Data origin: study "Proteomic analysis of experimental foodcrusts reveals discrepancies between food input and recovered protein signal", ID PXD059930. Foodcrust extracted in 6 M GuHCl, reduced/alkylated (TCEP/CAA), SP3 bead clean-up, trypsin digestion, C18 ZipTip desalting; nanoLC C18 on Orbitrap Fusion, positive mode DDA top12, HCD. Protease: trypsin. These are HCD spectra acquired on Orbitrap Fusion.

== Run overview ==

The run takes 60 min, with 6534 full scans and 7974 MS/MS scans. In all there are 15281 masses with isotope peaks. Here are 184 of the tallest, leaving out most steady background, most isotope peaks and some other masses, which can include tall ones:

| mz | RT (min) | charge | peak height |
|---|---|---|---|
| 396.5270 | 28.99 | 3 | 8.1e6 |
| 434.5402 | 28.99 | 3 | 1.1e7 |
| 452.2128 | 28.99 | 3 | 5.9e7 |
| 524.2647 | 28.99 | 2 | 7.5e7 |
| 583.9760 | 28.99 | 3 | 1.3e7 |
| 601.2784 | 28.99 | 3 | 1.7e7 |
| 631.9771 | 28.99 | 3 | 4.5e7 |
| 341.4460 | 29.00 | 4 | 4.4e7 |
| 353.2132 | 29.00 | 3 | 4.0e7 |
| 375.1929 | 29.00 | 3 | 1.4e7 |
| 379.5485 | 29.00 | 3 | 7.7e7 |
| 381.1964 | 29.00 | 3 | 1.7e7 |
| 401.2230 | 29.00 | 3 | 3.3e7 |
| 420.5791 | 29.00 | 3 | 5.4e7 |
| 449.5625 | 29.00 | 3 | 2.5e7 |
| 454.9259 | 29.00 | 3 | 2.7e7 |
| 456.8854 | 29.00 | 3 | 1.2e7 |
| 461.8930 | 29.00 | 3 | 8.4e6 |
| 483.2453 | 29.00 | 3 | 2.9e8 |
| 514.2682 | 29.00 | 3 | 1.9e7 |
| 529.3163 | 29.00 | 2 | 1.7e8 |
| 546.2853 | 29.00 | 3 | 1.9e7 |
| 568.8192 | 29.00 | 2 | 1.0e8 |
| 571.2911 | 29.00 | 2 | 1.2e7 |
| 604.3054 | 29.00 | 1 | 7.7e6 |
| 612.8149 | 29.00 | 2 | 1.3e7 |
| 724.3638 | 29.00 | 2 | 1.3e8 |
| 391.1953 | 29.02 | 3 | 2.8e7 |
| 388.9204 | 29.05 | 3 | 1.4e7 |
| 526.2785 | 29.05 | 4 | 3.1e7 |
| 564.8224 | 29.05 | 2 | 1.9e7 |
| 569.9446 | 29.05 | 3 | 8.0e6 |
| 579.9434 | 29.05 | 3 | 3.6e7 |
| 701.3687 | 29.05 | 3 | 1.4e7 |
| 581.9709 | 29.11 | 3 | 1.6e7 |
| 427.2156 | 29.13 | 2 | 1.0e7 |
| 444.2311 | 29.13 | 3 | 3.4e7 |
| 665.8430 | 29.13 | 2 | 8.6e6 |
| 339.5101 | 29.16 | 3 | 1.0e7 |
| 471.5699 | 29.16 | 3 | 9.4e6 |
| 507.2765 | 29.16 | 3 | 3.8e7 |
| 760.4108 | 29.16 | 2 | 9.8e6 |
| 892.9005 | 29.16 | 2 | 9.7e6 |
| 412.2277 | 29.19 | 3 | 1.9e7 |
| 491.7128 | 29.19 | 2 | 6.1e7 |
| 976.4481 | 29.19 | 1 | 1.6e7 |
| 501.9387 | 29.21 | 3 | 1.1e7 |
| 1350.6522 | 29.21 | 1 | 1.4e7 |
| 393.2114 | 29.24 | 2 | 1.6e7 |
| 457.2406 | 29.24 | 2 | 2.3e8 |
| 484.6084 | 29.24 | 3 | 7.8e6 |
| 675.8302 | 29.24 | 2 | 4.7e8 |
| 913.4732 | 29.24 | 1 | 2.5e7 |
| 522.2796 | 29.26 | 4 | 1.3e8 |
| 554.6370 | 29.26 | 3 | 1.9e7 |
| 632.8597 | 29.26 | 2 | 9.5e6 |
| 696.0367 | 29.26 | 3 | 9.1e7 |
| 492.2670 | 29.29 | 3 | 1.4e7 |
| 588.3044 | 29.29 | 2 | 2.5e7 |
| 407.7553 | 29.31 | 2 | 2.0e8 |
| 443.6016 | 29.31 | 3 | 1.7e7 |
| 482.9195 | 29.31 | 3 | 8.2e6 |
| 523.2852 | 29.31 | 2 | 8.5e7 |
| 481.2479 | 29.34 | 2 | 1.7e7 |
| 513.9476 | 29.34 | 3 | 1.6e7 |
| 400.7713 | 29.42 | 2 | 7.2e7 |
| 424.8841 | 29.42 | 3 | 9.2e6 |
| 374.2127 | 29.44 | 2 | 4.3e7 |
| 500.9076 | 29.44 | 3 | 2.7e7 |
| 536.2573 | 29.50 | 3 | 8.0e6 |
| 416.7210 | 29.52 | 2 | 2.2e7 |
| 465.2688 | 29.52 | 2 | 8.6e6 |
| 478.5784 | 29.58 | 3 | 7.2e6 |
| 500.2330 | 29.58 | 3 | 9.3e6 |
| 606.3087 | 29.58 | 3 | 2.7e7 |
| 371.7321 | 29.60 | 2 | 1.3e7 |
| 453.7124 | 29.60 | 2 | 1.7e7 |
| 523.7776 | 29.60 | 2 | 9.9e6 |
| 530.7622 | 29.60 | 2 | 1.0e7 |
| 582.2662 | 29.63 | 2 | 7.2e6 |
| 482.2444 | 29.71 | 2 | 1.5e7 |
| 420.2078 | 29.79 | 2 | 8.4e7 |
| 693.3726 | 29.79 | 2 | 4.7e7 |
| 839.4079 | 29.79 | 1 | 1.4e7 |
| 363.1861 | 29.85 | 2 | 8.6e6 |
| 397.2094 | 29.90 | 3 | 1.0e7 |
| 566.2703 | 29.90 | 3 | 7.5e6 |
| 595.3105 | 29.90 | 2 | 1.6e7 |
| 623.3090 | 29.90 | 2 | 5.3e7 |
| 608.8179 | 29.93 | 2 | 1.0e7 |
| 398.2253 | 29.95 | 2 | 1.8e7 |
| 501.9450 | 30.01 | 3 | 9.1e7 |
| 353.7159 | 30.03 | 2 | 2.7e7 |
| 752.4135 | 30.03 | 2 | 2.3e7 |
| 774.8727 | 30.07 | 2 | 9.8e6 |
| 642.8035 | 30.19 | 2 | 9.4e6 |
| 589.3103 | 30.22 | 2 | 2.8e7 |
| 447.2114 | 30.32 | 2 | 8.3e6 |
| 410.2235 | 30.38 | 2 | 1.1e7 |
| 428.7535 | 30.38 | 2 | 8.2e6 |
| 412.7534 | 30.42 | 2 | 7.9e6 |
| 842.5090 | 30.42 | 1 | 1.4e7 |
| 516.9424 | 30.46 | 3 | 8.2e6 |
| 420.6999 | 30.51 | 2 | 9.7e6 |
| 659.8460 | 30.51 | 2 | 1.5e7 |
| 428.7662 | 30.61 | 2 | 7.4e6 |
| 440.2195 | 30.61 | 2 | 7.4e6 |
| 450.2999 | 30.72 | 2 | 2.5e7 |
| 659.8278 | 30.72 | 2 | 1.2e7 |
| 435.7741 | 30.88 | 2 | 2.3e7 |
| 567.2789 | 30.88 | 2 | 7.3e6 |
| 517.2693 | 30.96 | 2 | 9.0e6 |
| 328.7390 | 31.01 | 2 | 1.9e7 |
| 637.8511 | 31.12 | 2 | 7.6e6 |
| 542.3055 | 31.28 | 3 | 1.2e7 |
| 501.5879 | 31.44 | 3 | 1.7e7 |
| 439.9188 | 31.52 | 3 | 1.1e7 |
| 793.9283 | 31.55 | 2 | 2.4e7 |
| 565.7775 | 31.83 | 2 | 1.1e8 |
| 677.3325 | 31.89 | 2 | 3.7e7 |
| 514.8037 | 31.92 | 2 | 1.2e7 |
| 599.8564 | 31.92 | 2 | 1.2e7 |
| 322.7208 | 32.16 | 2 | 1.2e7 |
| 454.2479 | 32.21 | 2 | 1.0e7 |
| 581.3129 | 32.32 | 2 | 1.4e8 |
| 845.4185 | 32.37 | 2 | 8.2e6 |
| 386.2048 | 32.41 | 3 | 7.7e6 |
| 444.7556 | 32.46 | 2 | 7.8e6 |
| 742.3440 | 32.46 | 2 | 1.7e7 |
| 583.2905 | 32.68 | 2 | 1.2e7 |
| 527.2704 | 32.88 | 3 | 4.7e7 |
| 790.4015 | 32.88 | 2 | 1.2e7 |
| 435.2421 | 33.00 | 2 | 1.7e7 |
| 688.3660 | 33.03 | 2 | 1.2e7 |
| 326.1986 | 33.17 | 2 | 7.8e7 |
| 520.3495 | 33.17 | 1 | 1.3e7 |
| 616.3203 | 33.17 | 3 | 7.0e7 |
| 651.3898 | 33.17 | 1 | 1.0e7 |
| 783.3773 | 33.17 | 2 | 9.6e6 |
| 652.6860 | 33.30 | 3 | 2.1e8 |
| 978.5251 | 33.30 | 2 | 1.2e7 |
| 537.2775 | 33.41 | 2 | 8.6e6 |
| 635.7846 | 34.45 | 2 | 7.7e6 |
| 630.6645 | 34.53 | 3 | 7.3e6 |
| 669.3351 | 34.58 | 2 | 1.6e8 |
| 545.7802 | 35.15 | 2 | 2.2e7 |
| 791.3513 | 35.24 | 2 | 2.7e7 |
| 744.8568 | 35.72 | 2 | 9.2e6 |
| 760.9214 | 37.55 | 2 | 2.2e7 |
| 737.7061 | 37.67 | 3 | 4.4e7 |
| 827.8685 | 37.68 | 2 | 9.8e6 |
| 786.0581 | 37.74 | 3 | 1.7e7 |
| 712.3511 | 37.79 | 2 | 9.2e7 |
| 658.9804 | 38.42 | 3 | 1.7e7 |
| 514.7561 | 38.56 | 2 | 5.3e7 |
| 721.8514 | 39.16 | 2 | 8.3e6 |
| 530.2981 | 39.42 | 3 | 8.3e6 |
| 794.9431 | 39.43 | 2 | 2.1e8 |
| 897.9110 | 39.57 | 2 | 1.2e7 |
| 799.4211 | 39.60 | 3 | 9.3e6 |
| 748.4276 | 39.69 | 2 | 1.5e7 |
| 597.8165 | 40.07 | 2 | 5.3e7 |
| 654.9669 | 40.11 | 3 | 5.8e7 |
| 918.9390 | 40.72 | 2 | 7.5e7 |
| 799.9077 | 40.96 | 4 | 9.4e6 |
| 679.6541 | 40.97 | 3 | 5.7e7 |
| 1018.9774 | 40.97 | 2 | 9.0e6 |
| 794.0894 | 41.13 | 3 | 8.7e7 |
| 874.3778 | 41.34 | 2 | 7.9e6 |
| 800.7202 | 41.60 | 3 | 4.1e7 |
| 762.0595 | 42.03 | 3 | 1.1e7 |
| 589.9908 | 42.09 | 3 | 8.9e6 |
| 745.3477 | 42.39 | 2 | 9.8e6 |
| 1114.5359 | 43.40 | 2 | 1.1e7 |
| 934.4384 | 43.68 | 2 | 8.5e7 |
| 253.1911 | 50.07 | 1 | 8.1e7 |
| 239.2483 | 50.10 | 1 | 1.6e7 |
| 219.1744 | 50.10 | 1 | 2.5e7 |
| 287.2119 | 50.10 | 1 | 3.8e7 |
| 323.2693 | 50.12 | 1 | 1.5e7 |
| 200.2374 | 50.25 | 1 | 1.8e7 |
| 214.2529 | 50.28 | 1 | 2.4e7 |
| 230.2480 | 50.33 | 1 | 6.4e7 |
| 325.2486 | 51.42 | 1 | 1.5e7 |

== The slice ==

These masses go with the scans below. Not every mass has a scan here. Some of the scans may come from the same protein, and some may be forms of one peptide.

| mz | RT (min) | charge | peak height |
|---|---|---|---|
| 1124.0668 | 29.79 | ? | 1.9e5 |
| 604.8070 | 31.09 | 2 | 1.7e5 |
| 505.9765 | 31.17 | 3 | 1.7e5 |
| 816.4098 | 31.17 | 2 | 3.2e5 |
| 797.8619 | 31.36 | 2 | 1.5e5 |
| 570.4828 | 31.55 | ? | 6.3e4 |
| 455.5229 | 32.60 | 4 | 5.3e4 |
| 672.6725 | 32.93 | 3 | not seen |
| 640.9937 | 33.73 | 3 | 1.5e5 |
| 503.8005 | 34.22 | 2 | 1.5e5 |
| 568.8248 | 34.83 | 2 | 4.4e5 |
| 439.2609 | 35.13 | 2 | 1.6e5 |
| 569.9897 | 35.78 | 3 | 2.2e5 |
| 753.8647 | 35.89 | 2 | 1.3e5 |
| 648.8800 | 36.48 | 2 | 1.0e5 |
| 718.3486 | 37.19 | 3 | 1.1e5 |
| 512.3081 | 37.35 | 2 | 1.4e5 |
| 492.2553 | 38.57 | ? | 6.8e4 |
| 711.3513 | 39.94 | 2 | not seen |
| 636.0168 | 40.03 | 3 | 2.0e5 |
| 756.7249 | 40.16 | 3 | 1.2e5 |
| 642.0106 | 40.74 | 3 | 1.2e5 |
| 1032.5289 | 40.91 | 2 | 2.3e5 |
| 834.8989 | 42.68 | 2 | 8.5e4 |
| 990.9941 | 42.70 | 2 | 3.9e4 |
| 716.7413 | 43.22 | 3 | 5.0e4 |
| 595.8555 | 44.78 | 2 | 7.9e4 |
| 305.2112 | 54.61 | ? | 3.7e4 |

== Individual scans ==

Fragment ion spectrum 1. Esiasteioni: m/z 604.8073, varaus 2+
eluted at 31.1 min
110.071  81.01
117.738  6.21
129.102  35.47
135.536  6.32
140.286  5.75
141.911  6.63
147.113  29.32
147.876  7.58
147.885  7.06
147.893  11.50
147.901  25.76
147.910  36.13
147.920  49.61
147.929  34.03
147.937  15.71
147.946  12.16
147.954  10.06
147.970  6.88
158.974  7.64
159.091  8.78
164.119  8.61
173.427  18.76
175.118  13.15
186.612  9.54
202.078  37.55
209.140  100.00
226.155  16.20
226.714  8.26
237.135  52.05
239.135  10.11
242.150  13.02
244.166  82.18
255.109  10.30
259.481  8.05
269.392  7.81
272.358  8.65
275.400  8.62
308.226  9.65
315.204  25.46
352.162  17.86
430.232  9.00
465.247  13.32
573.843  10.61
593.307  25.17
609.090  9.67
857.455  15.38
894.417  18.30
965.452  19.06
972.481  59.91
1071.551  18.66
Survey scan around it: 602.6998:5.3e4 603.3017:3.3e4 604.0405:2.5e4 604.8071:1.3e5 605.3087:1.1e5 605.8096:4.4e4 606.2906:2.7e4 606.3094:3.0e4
Putative peptide: HVDLQWDAPK (confidence 0.99)
Protein: Titin isoform X1 (ttn.2, A0A1S3PNJ9, Salmo salar)
Annotated peaks: 110.071 immonium H; 129.102 y1-H2O; 147.113 y1; 159.091 immonium W; 209.140 a2; 226.155 y2-H2O; 237.135 b2; 242.150 int(LQ); 244.166 y2; 315.204 y3; 352.162 b3; 430.232 y4; 465.247 b4; 593.307 b5; 857.455 y7; 894.417 b7; 965.452 b8; 972.481 y8; 1071.551 y9

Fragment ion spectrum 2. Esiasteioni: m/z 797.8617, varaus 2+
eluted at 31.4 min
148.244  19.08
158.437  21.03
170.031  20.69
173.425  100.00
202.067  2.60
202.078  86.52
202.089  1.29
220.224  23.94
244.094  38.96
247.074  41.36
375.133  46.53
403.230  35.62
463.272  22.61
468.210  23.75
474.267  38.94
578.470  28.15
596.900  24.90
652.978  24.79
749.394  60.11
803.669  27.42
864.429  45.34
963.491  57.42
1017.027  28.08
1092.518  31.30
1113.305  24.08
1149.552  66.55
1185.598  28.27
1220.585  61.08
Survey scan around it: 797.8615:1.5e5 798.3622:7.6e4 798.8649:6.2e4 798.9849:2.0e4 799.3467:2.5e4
Putative peptide: MDQAGEVDFQAANAK (confidence 0.99)
Protein: Titin isoform X1 (ttn.2, A0A1S3PNJ9, Salmo salar)
Annotated peaks: 244.094 int(DQ); 247.074 b2; 375.133 b3; 403.230 y4; 474.267 y5; 749.394 y7; 963.491 y9; 1149.552 y11; 1220.585 y12

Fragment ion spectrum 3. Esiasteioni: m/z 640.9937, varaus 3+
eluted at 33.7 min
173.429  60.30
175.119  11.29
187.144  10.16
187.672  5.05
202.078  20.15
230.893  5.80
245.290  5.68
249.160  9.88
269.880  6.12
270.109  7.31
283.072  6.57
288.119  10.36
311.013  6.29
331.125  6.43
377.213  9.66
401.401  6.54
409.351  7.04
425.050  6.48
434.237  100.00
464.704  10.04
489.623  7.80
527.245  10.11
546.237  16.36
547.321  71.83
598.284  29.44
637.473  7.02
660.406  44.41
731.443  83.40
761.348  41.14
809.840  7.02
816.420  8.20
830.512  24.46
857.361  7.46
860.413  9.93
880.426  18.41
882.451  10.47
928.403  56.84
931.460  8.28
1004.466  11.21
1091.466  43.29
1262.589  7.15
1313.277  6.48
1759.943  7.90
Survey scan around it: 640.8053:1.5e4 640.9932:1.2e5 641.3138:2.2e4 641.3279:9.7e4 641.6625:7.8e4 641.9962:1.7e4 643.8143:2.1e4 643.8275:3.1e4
Putative peptide: NSEPKDEGAYVALIGTTR (confidence 0.99)
Protein: Titin isoform X1 (ttn.2, A0A1S3PNJ9, Salmo salar)
Annotated peaks: 175.119 y1; 331.125 b3; 377.213 y3; 434.237 y4; 464.704 b9^2+; 527.245 int(PKDEG); 546.237 b10^2+; 547.321 y5; 598.284 int(PKDEGA); 660.406 y6; 731.443 y7; 830.512 y8; 857.361 b8; 928.403 b9; 1091.466 b10

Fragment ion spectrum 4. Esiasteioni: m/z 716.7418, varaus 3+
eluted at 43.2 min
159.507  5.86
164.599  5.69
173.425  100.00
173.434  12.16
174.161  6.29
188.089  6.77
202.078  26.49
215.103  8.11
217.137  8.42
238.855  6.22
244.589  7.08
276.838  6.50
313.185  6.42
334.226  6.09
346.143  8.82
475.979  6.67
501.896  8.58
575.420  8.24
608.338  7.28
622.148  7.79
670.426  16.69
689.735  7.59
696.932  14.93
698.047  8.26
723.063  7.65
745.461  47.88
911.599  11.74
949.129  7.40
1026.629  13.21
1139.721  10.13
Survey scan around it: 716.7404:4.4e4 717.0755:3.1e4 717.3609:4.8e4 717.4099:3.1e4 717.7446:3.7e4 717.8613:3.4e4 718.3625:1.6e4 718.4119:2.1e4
Putative peptide: VDVMDVPGPVLDLKPVVVTR (confidence 0.90)
Protein: Titin isoform X1 (ttn.2, A0A1S3PNJ9, Salmo salar)
Annotated peaks: 215.103 b2; 346.143 int(DVM); 670.426 y6; 696.932 y13^2+; 745.461 y14^2+; 911.599 y8; 1026.629 y9; 1139.721 y10

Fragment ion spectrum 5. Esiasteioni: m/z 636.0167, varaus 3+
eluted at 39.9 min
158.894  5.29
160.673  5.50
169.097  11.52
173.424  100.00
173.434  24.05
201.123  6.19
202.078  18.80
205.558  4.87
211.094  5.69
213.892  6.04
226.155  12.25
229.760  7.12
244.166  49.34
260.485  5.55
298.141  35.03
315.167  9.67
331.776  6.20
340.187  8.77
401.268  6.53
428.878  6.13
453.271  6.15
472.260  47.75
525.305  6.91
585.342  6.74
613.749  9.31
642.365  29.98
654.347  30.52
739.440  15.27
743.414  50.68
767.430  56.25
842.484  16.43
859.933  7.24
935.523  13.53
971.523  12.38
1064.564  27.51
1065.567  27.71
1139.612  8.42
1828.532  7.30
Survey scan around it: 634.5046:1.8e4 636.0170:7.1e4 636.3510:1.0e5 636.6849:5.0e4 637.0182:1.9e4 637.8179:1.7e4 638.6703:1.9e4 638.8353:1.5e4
Putative peptide: KGEPIEIPAEVTGLPMPK (confidence 0.99)
Protein: Titin isoform X1 (ttn.2, A0A1S3PNJ9, Salmo salar)
Annotated peaks: 169.097 b2-NH3; 201.123 int(VT); 226.155 y2-H2O; 244.166 y2; 298.141 b3-NH3; 315.167 b3; 340.187 int(EPI); 453.271 int(PIEI); 472.260 y4; 525.305 b5; 585.342 y5; 642.365 y6; 654.347 b6; 739.440 a7; 743.414 y7; 767.430 b7; 842.484 y8; 935.523 b9; 971.523 y9; 1064.564 b10; 1065.567 b10 13C; 1139.612 y11

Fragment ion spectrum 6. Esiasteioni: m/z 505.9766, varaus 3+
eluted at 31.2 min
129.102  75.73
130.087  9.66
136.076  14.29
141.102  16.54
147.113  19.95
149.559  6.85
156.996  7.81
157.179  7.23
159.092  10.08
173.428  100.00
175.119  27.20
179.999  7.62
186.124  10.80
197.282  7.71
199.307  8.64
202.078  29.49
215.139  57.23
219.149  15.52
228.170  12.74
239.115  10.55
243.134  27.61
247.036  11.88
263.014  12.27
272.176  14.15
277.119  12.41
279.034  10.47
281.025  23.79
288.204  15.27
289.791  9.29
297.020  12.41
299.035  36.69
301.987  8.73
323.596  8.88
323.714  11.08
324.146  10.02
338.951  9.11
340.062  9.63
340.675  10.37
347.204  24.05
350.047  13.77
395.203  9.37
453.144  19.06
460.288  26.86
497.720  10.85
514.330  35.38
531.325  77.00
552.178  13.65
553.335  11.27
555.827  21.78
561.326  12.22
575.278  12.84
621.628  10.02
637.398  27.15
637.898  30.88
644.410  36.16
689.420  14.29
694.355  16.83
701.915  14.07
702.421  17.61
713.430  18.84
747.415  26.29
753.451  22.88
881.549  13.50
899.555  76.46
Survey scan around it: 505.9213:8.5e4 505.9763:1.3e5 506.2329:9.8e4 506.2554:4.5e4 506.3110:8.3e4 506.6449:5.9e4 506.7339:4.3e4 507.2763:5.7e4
Putative peptide: LEFVKPIKDVTVK (confidence 0.98)
Protein: Titin isoform X1 (ttn.2, A0A1S3PNJ9, Salmo salar)
Annotated peaks: 129.102 y1-H2O; 130.087 y1-NH3; 147.113 y1; 215.139 a2; 228.170 y2-H2O; 243.134 b2; 514.330 y9^2+; 553.335 int(PIKDV); 561.326 y5; 637.398 y11^2+; 637.898 y11^2+ 13C; 689.420 y6; 701.915 y12^2+; 702.421 y12^2+ 13C; 881.549 y8-H2O; 899.555 y8

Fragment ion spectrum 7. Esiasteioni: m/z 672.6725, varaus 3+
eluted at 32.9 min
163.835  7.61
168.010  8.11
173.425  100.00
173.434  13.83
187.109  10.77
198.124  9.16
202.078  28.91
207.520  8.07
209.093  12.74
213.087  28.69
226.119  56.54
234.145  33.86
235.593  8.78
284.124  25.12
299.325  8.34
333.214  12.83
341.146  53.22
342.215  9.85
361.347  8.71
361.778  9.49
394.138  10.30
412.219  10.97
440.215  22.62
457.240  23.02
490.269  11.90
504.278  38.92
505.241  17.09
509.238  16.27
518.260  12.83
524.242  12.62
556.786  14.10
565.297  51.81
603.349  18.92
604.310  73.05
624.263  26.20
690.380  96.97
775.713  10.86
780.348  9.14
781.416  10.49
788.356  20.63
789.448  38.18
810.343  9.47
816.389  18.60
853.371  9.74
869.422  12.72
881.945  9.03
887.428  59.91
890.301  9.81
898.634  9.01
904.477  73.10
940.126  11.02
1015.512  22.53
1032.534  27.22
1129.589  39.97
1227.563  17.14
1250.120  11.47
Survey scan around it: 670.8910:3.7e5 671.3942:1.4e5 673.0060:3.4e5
Putative peptide: NKFDVPDAPQDVSVGNVSK (confidence 0.99)
Protein: Titin isoform X1 (ttn.2, A0A1S3PNJ9, Salmo salar)
Annotated peaks: 187.109 int(VS); 213.087 int(PD); 226.119 b2-NH3; 234.145 y2; 284.124 int(PDA); 333.214 y3; 341.146 int(PQD); 440.215 int(PQDV); 490.269 int(KFDV); 504.278 y5; 505.241 b4; 509.238 int(PDAPQ); 556.786 y11-NH3^2+; 565.297 y11^2+; 603.349 y6; 604.310 b5; 624.263 int(PDAPQD); 690.380 y7; 789.448 y8; 816.389 b7; 869.422 b8-H2O; 887.428 b8; 904.477 y9; 1015.512 y10-NH3; 1032.534 y10; 1129.589 y11; 1227.563 b11

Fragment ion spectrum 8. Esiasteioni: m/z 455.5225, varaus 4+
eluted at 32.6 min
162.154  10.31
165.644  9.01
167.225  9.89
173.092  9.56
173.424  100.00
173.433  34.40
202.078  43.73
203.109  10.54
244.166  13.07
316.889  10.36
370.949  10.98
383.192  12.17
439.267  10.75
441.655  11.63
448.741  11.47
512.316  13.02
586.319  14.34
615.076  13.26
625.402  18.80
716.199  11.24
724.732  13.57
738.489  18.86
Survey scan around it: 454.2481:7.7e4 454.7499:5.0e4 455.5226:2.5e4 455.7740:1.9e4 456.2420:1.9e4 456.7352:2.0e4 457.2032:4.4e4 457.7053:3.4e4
Putative peptide: AGSKIELPADVLGKPVPK (confidence 0.90)
Protein: Titin isoform X1 (ttn.2, A0A1S3PNJ9, Salmo salar)
Annotated peaks: 244.166 y2; 383.192 int(PADV); 439.267 b5-H2O; 512.316 y10^2+; 586.319 b6; 625.402 y6; 738.489 y7

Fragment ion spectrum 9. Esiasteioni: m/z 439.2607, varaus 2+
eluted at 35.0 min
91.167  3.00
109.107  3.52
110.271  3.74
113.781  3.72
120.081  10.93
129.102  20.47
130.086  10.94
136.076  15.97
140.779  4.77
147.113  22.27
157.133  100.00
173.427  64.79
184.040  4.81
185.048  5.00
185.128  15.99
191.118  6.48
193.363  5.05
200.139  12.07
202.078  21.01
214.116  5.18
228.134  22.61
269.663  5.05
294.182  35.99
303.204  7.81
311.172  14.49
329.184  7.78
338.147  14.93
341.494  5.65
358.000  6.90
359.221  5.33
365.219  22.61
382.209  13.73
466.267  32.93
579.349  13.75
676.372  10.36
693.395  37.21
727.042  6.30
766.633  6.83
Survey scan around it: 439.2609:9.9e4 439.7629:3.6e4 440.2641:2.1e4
Putative peptide: ALNLTAFK (confidence 0.99)
Protein: Titin isoform X1 (ttn.2, A0A1S3PNJ9, Salmo salar)
Annotated peaks: 120.081 immonium F; 129.102 y1-H2O; 130.086 y1-NH3; 147.113 y1; 157.133 a2; 185.128 b2; 200.139 int(LN-CO); 228.134 int(LN); 294.182 y2; 311.172 int(NLT-H2O); 329.184 int(NLT); 365.219 y3; 466.267 y4; 579.349 y5; 676.372 y6-NH3; 693.395 y6

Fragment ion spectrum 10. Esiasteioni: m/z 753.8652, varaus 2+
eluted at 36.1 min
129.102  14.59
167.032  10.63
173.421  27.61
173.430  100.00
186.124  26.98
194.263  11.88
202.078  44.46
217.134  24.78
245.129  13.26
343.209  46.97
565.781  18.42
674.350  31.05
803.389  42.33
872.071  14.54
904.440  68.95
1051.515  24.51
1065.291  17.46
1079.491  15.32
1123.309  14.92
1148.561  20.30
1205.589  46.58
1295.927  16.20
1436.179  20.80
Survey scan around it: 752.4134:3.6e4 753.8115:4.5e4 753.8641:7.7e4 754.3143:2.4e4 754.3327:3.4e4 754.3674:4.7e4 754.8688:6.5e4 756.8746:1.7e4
Putative peptide: LGMGPFTETTEPAR (confidence 0.99)
Protein: Titin isoform X1 (ttn.2, A0A1S3PNJ9, Salmo salar)
Annotated peaks: 217.134 int(PF-CO); 245.129 int(PF); 343.209 y3; 565.781 y10-H2O^2+; 674.350 y6; 803.389 y7; 904.440 y8; 1051.515 y9; 1148.561 y10; 1205.589 y11

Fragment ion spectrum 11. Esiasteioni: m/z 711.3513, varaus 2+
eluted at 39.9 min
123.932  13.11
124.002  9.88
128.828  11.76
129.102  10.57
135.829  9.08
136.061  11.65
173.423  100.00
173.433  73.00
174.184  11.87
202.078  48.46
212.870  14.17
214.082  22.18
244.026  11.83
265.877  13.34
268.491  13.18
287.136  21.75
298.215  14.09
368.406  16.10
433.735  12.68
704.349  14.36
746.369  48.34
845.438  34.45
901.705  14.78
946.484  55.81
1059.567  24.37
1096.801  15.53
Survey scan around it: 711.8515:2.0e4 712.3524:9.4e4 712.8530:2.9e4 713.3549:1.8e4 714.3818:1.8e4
Putative peptide: SSGMLTVIEEEAR (confidence 0.90)
Protein: Titin isoform X1 (ttn.2, A0A1S3PNJ9, Salmo salar)
Annotated peaks: 214.082 b3-H2O; 746.369 y6; 845.438 y7; 946.484 y8; 1059.567 y9

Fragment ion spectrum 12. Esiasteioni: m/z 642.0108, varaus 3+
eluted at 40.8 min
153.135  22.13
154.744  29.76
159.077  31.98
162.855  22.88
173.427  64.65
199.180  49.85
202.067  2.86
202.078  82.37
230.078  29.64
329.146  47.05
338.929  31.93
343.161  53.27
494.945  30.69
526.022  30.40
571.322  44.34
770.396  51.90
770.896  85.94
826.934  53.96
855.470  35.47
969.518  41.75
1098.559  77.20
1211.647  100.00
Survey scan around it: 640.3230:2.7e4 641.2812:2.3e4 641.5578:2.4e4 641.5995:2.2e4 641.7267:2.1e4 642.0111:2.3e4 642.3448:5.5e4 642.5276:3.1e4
Putative peptide: SAIINDVIENKEYIFR (confidence 0.90)
Protein: Titin isoform X1 (ttn.2, A0A1S3PNJ9, Salmo salar)
Annotated peaks: 159.077 b2; 329.146 int(NDV); 343.161 int(IND); 770.396 y12^2+; 770.896 y12^2+ 13C; 826.934 y13^2+; 855.470 y6; 969.518 y7; 1098.559 y8; 1211.647 y9

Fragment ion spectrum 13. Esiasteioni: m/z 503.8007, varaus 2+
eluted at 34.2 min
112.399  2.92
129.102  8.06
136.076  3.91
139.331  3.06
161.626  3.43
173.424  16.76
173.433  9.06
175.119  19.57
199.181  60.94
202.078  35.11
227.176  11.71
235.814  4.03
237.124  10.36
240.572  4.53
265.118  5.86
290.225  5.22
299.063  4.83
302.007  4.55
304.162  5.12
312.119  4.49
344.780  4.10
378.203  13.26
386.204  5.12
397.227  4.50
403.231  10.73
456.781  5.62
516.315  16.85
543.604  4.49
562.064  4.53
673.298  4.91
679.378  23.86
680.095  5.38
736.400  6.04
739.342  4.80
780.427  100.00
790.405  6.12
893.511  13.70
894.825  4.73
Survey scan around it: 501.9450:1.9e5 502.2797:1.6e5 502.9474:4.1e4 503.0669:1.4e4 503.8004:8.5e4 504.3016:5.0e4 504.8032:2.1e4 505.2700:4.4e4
Putative peptide: IITYLVER (confidence 0.99)
Protein: Titin isoform X1 (ttn.2, A0A1S3PNJ9, Salmo salar)
Annotated peaks: 136.076 immonium Y; 175.119 y1; 199.181 a2; 227.176 b2; 237.124 int(TY-CO); 265.118 int(TY); 304.162 y2; 378.203 int(ITY); 386.204 y3-NH3; 403.231 y3; 516.315 y4; 679.378 y5; 780.427 y6; 893.511 y7

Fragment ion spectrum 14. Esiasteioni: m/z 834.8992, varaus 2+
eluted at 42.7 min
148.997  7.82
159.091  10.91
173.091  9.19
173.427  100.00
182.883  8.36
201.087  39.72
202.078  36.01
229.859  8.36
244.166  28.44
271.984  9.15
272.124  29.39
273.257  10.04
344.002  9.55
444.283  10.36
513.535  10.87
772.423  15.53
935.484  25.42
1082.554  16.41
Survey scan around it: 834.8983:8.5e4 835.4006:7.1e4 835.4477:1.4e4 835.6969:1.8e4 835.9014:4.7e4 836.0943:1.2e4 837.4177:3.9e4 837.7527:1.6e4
Putative peptide: AEAEWFYDNVSLPK (confidence 0.99)
Protein: Titin isoform X1 (ttn.2, A0A1S3PNJ9, Salmo salar)
Annotated peaks: 159.091 immonium W; 173.091 a2; 201.087 b2; 244.166 y2; 272.124 b3; 444.283 y4; 772.423 y7; 935.484 y8; 1082.554 y9

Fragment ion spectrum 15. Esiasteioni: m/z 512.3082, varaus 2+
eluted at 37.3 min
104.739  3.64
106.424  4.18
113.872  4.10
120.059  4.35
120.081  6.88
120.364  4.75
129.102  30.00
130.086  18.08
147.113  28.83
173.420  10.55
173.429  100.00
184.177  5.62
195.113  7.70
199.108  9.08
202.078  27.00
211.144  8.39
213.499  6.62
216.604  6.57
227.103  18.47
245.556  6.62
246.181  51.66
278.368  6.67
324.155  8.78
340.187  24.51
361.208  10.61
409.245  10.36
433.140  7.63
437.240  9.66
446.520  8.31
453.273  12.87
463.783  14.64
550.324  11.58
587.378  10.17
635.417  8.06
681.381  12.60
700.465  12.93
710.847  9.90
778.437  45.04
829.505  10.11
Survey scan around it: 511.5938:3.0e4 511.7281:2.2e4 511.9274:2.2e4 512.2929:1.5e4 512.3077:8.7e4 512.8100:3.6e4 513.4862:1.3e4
Putative peptide: PPEILLDVK (confidence 0.99)
Protein: Titin isoform X1 (ttn.2, A0A1S3PNJ9, Salmo salar)
Annotated peaks: 129.102 y1-H2O; 130.086 y1-NH3; 147.113 y1; 195.113 b2; 199.108 int(PE-CO); 227.103 int(PE); 246.181 y2; 324.155 b3; 340.187 int(PEI); 361.208 y3; 409.245 a4; 437.240 b4; 453.273 int(PEIL); 463.783 y8^2+; 550.324 b5; 587.378 y5; 681.381 int(PEILLD); 700.465 y6; 778.437 b7; 829.505 y7

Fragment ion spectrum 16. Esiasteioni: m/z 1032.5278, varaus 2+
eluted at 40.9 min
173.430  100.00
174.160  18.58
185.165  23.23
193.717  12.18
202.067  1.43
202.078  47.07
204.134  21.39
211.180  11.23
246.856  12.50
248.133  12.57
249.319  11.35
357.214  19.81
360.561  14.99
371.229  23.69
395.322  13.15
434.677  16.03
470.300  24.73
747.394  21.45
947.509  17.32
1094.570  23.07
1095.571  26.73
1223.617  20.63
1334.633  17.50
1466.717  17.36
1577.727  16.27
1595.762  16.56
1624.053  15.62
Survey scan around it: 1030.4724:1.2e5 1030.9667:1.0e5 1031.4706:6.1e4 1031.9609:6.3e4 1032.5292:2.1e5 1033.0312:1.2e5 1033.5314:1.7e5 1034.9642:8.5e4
Putative peptide: VITGVQDQEFTVTDVVEGK (confidence 0.90)
Protein: Titin isoform X1 (ttn.2, A0A1S3PNJ9, Salmo salar)
Annotated peaks: 185.165 a2; 204.134 y2; 371.229 b4; 470.300 b5; 747.394 y7; 947.509 y9; 1094.570 y10; 1095.571 y10 13C; 1223.617 y11; 1334.633 y12-NH3; 1466.717 y13; 1577.727 y14-NH3

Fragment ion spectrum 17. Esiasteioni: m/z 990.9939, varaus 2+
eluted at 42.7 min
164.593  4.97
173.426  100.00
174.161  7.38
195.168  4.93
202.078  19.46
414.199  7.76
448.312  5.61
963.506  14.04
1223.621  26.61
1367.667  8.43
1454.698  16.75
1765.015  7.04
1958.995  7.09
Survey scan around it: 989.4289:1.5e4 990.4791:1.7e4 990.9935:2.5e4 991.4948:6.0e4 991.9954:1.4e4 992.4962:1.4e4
Putative peptide: LDANISGSPYPQITWYR (confidence 0.90)
Protein: Titin isoform X1 (ttn.2, A0A1S3PNJ9, Salmo salar)
Annotated peaks: 414.199 b4; 963.506 y7; 1223.621 y9; 1367.667 y11; 1454.698 y12

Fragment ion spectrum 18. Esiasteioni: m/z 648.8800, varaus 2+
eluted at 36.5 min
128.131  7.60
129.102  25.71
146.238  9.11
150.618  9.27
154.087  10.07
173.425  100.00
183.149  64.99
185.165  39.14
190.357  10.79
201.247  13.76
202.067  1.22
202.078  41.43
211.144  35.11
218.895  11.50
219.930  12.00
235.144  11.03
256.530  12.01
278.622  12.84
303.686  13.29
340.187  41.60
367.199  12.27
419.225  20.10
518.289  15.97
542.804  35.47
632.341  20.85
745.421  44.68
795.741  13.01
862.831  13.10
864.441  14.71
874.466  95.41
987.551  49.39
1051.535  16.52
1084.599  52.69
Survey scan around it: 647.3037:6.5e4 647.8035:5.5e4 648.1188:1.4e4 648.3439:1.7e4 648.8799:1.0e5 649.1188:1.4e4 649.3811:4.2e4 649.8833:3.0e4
Putative peptide: IVPLEINVGSGAK (confidence 0.99)
Protein: Titin isoform X1 (ttn.2, A0A1S3PNJ9, Salmo salar)
Annotated peaks: 129.102 y1-H2O; 183.149 int(PL-CO); 185.165 a2; 211.144 int(PL); 340.187 int(PLE); 419.225 y5; 518.289 y6; 542.804 y11^2+; 632.341 y7; 745.421 y8; 874.466 y9; 987.551 y10; 1084.599 y11

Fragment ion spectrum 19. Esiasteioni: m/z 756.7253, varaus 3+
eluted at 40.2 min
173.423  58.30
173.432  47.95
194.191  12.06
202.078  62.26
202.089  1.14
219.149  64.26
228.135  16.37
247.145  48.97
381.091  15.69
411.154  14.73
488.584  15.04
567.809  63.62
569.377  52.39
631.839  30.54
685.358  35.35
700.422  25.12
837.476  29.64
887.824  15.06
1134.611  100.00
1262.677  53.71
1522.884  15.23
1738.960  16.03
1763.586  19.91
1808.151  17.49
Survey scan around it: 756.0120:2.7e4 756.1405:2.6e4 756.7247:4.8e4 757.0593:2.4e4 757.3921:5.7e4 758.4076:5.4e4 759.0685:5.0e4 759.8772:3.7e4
Putative peptide: VFAENQFGIGAPAEHMPIIAR (confidence 0.90)
Protein: Titin isoform X1 (ttn.2, A0A1S3PNJ9, Salmo salar)
Annotated peaks: 219.149 a2; 228.135 int(GIG); 247.145 b2; 567.809 y10^2+; 569.377 y5; 631.839 y12^2+; 700.422 y6; 837.476 y7; 1134.611 y10; 1262.677 y12

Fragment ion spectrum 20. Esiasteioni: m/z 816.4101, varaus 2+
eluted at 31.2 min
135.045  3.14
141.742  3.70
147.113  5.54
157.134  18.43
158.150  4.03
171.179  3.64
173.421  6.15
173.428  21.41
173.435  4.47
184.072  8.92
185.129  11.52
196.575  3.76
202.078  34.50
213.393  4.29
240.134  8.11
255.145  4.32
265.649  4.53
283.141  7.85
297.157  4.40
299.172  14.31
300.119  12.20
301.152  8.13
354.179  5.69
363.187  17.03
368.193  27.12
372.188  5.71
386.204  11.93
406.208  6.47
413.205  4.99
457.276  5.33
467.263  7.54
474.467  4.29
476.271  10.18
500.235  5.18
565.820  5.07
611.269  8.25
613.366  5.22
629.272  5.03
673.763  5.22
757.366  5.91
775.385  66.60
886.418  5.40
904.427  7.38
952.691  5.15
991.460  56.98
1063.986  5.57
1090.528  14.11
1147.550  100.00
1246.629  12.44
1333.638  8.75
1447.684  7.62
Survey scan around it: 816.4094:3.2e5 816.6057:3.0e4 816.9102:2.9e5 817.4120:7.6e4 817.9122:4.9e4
Putative peptide: AINSVGVSEPSDISEK (confidence 0.99)
Protein: Titin isoform X1 (ttn.2, A0A1S3PNJ9, Salmo salar)
Annotated peaks: 147.113 y1; 157.134 a2; 185.129 b2; 283.141 int(NSV-H2O); 299.172 b3; 300.119 int(PSD); 301.152 int(NSV); 363.187 y3; 368.193 b4-H2O; 386.204 b4; 413.205 int(VSEP); 467.263 b5-H2O; 476.271 y4; 500.235 int(PSDIS); 775.385 y7; 886.418 y8-H2O; 904.427 y8; 991.460 y9; 1090.528 y10; 1147.550 y11; 1246.629 y12; 1333.638 y13; 1447.684 y14

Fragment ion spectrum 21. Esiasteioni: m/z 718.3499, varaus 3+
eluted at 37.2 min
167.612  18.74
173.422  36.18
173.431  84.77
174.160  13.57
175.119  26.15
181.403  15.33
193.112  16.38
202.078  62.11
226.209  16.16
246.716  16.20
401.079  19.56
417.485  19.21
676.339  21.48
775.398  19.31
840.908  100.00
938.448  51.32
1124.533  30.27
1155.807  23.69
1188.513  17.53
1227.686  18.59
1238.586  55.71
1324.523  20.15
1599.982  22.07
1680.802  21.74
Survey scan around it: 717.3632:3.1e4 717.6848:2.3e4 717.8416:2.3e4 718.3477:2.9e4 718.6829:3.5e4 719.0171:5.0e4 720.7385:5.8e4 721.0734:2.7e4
Putative peptide: LSGSQPMTINWYKDDIER (confidence 0.90)
Protein: Titin isoform X1 (ttn.2, A0A1S3PNJ9, Salmo salar)
Annotated peaks: 175.119 y1; 676.339 y10^2+; 775.398 y6; 840.908 y13^2+; 938.448 y7; 1124.533 y8; 1238.586 y9; 1680.802 y13

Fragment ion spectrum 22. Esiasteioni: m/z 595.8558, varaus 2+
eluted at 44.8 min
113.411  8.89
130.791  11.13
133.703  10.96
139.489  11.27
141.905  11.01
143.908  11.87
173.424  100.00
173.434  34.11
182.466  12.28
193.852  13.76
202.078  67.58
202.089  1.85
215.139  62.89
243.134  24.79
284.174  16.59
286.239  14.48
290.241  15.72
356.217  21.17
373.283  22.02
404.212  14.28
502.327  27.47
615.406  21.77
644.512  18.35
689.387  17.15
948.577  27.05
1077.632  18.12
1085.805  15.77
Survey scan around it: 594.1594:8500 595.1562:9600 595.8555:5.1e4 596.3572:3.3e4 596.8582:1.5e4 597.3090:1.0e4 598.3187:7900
Putative peptide: IEGYIIELLK (confidence 0.99)
Protein: Titin isoform X1 (ttn.2, A0A1S3PNJ9, Salmo salar)
Annotated peaks: 215.139 a2; 243.134 b2; 356.217 int(IIE); 373.283 y3; 502.327 y4; 615.406 y5; 689.387 b6; 948.577 y8; 1077.632 y9

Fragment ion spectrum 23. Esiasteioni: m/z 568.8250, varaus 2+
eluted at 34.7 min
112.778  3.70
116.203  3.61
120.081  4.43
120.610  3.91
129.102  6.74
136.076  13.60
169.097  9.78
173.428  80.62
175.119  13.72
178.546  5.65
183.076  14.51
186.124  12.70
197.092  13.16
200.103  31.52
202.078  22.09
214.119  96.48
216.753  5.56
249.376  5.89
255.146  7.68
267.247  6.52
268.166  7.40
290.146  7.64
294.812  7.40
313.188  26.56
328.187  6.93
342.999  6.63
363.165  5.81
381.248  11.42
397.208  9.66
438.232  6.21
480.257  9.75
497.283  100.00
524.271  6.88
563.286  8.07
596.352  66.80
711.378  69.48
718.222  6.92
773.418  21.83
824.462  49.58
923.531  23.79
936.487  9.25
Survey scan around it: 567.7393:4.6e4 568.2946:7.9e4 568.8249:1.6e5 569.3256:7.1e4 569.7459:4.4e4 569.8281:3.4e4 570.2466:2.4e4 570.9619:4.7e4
Putative peptide: VNVLDVPGAPR (confidence 0.99)
Protein: Titin isoform X1 (ttn.2, A0A1S3PNJ9, Salmo salar)
Annotated peaks: 169.097 int(AP); 175.119 y1; 186.124 a2; 197.092 b2-NH3; 214.119 b2; 255.146 y2-NH3; 313.188 b3; 328.187 int(VLD); 480.257 y5-NH3; 497.283 y5; 524.271 b5-NH3; 596.352 y6; 711.378 y7; 824.462 y8; 923.531 y9
Likely co-fragmented peptide: AQYPIADMVK/2 at m/z 568.29, with 200.103 b2; 363.165 b3; 563.286 y5; 773.418 y7; 936.487 y8

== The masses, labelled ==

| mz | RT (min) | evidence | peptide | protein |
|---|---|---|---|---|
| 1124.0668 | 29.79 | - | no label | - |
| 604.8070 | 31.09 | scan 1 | HVDLQWDAPK | ttn.2 |
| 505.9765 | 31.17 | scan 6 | LEFVKPIKDVTVK | ttn.2 |
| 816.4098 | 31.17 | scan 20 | AINSVGVSEPSDISEK | ttn.2 |
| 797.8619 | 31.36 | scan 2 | MDQAGEVDFQAANAK | ttn.2 |
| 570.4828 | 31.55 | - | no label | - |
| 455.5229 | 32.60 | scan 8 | AGSKIELPADVLGKPVPK | ttn.2 |
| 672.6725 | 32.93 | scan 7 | NKFDVPDAPQDVSVGNVSK | ttn.2 |
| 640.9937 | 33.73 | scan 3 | NSEPKDEGAYVALIGTTR | ttn.2 |
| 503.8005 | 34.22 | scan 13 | IITYLVER | ttn.2 |
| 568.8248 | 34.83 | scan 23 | VNVLDVPGAPR | ttn.2 |
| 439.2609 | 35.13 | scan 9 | ALNLTAFK | ttn.2 |
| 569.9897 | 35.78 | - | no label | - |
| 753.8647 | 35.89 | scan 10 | LGMGPFTETTEPAR | ttn.2 |
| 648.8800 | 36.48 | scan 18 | IVPLEINVGSGAK | ttn.2 |
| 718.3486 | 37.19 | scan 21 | LSGSQPMTINWYKDDIER | ttn.2 |
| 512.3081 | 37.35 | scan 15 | PPEILLDVK | ttn.2 |
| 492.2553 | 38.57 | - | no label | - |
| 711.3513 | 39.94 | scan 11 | SSGMLTVIEEEAR | ttn.2 |
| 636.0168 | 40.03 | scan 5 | KGEPIEIPAEVTGLPMPK | ttn.2 |
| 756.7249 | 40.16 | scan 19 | VFAENQFGIGAPAEHMPIIAR | ttn.2 |
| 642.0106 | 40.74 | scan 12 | SAIINDVIENKEYIFR | ttn.2 |
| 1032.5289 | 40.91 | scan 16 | VITGVQDQEFTVTDVVEGK | ttn.2 |
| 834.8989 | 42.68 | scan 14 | AEAEWFYDNVSLPK | ttn.2 |
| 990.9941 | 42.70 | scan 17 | LDANISGSPYPQITWYR | ttn.2 |
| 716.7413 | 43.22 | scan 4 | VDVMDVPGPVLDLKPVVVTR | ttn.2 |
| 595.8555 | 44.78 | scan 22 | IEGYIIELLK | ttn.2 |
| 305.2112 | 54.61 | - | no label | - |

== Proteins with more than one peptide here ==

- Scans 1, 2, 3, 4, 5, 6, 7, 8, 9, 10, 11, 12, 13, 14, 15, 16, 17, 18, 19, 20, 21, 22 and 23: 23 peptides of Titin isoform X1 (ttn.2, A0A1S3PNJ9, Salmo salar). These scans cover residues 4513-4525, 7446-7463, 10192-10204, 10433-10447, 10715-10727, 10875-10892, 11292-11305, 11384-11391, 11449-11467, 11512-11527, 11800-11818, 11950-11958, 11967-11984, 12107-12114, 12120-12140, 12278-12287, 12462-12471, 12625-12640, 12966-12982, 13495-13514, 13716-13733, 14232-14242 and 14317-14330 of its 31676 residues.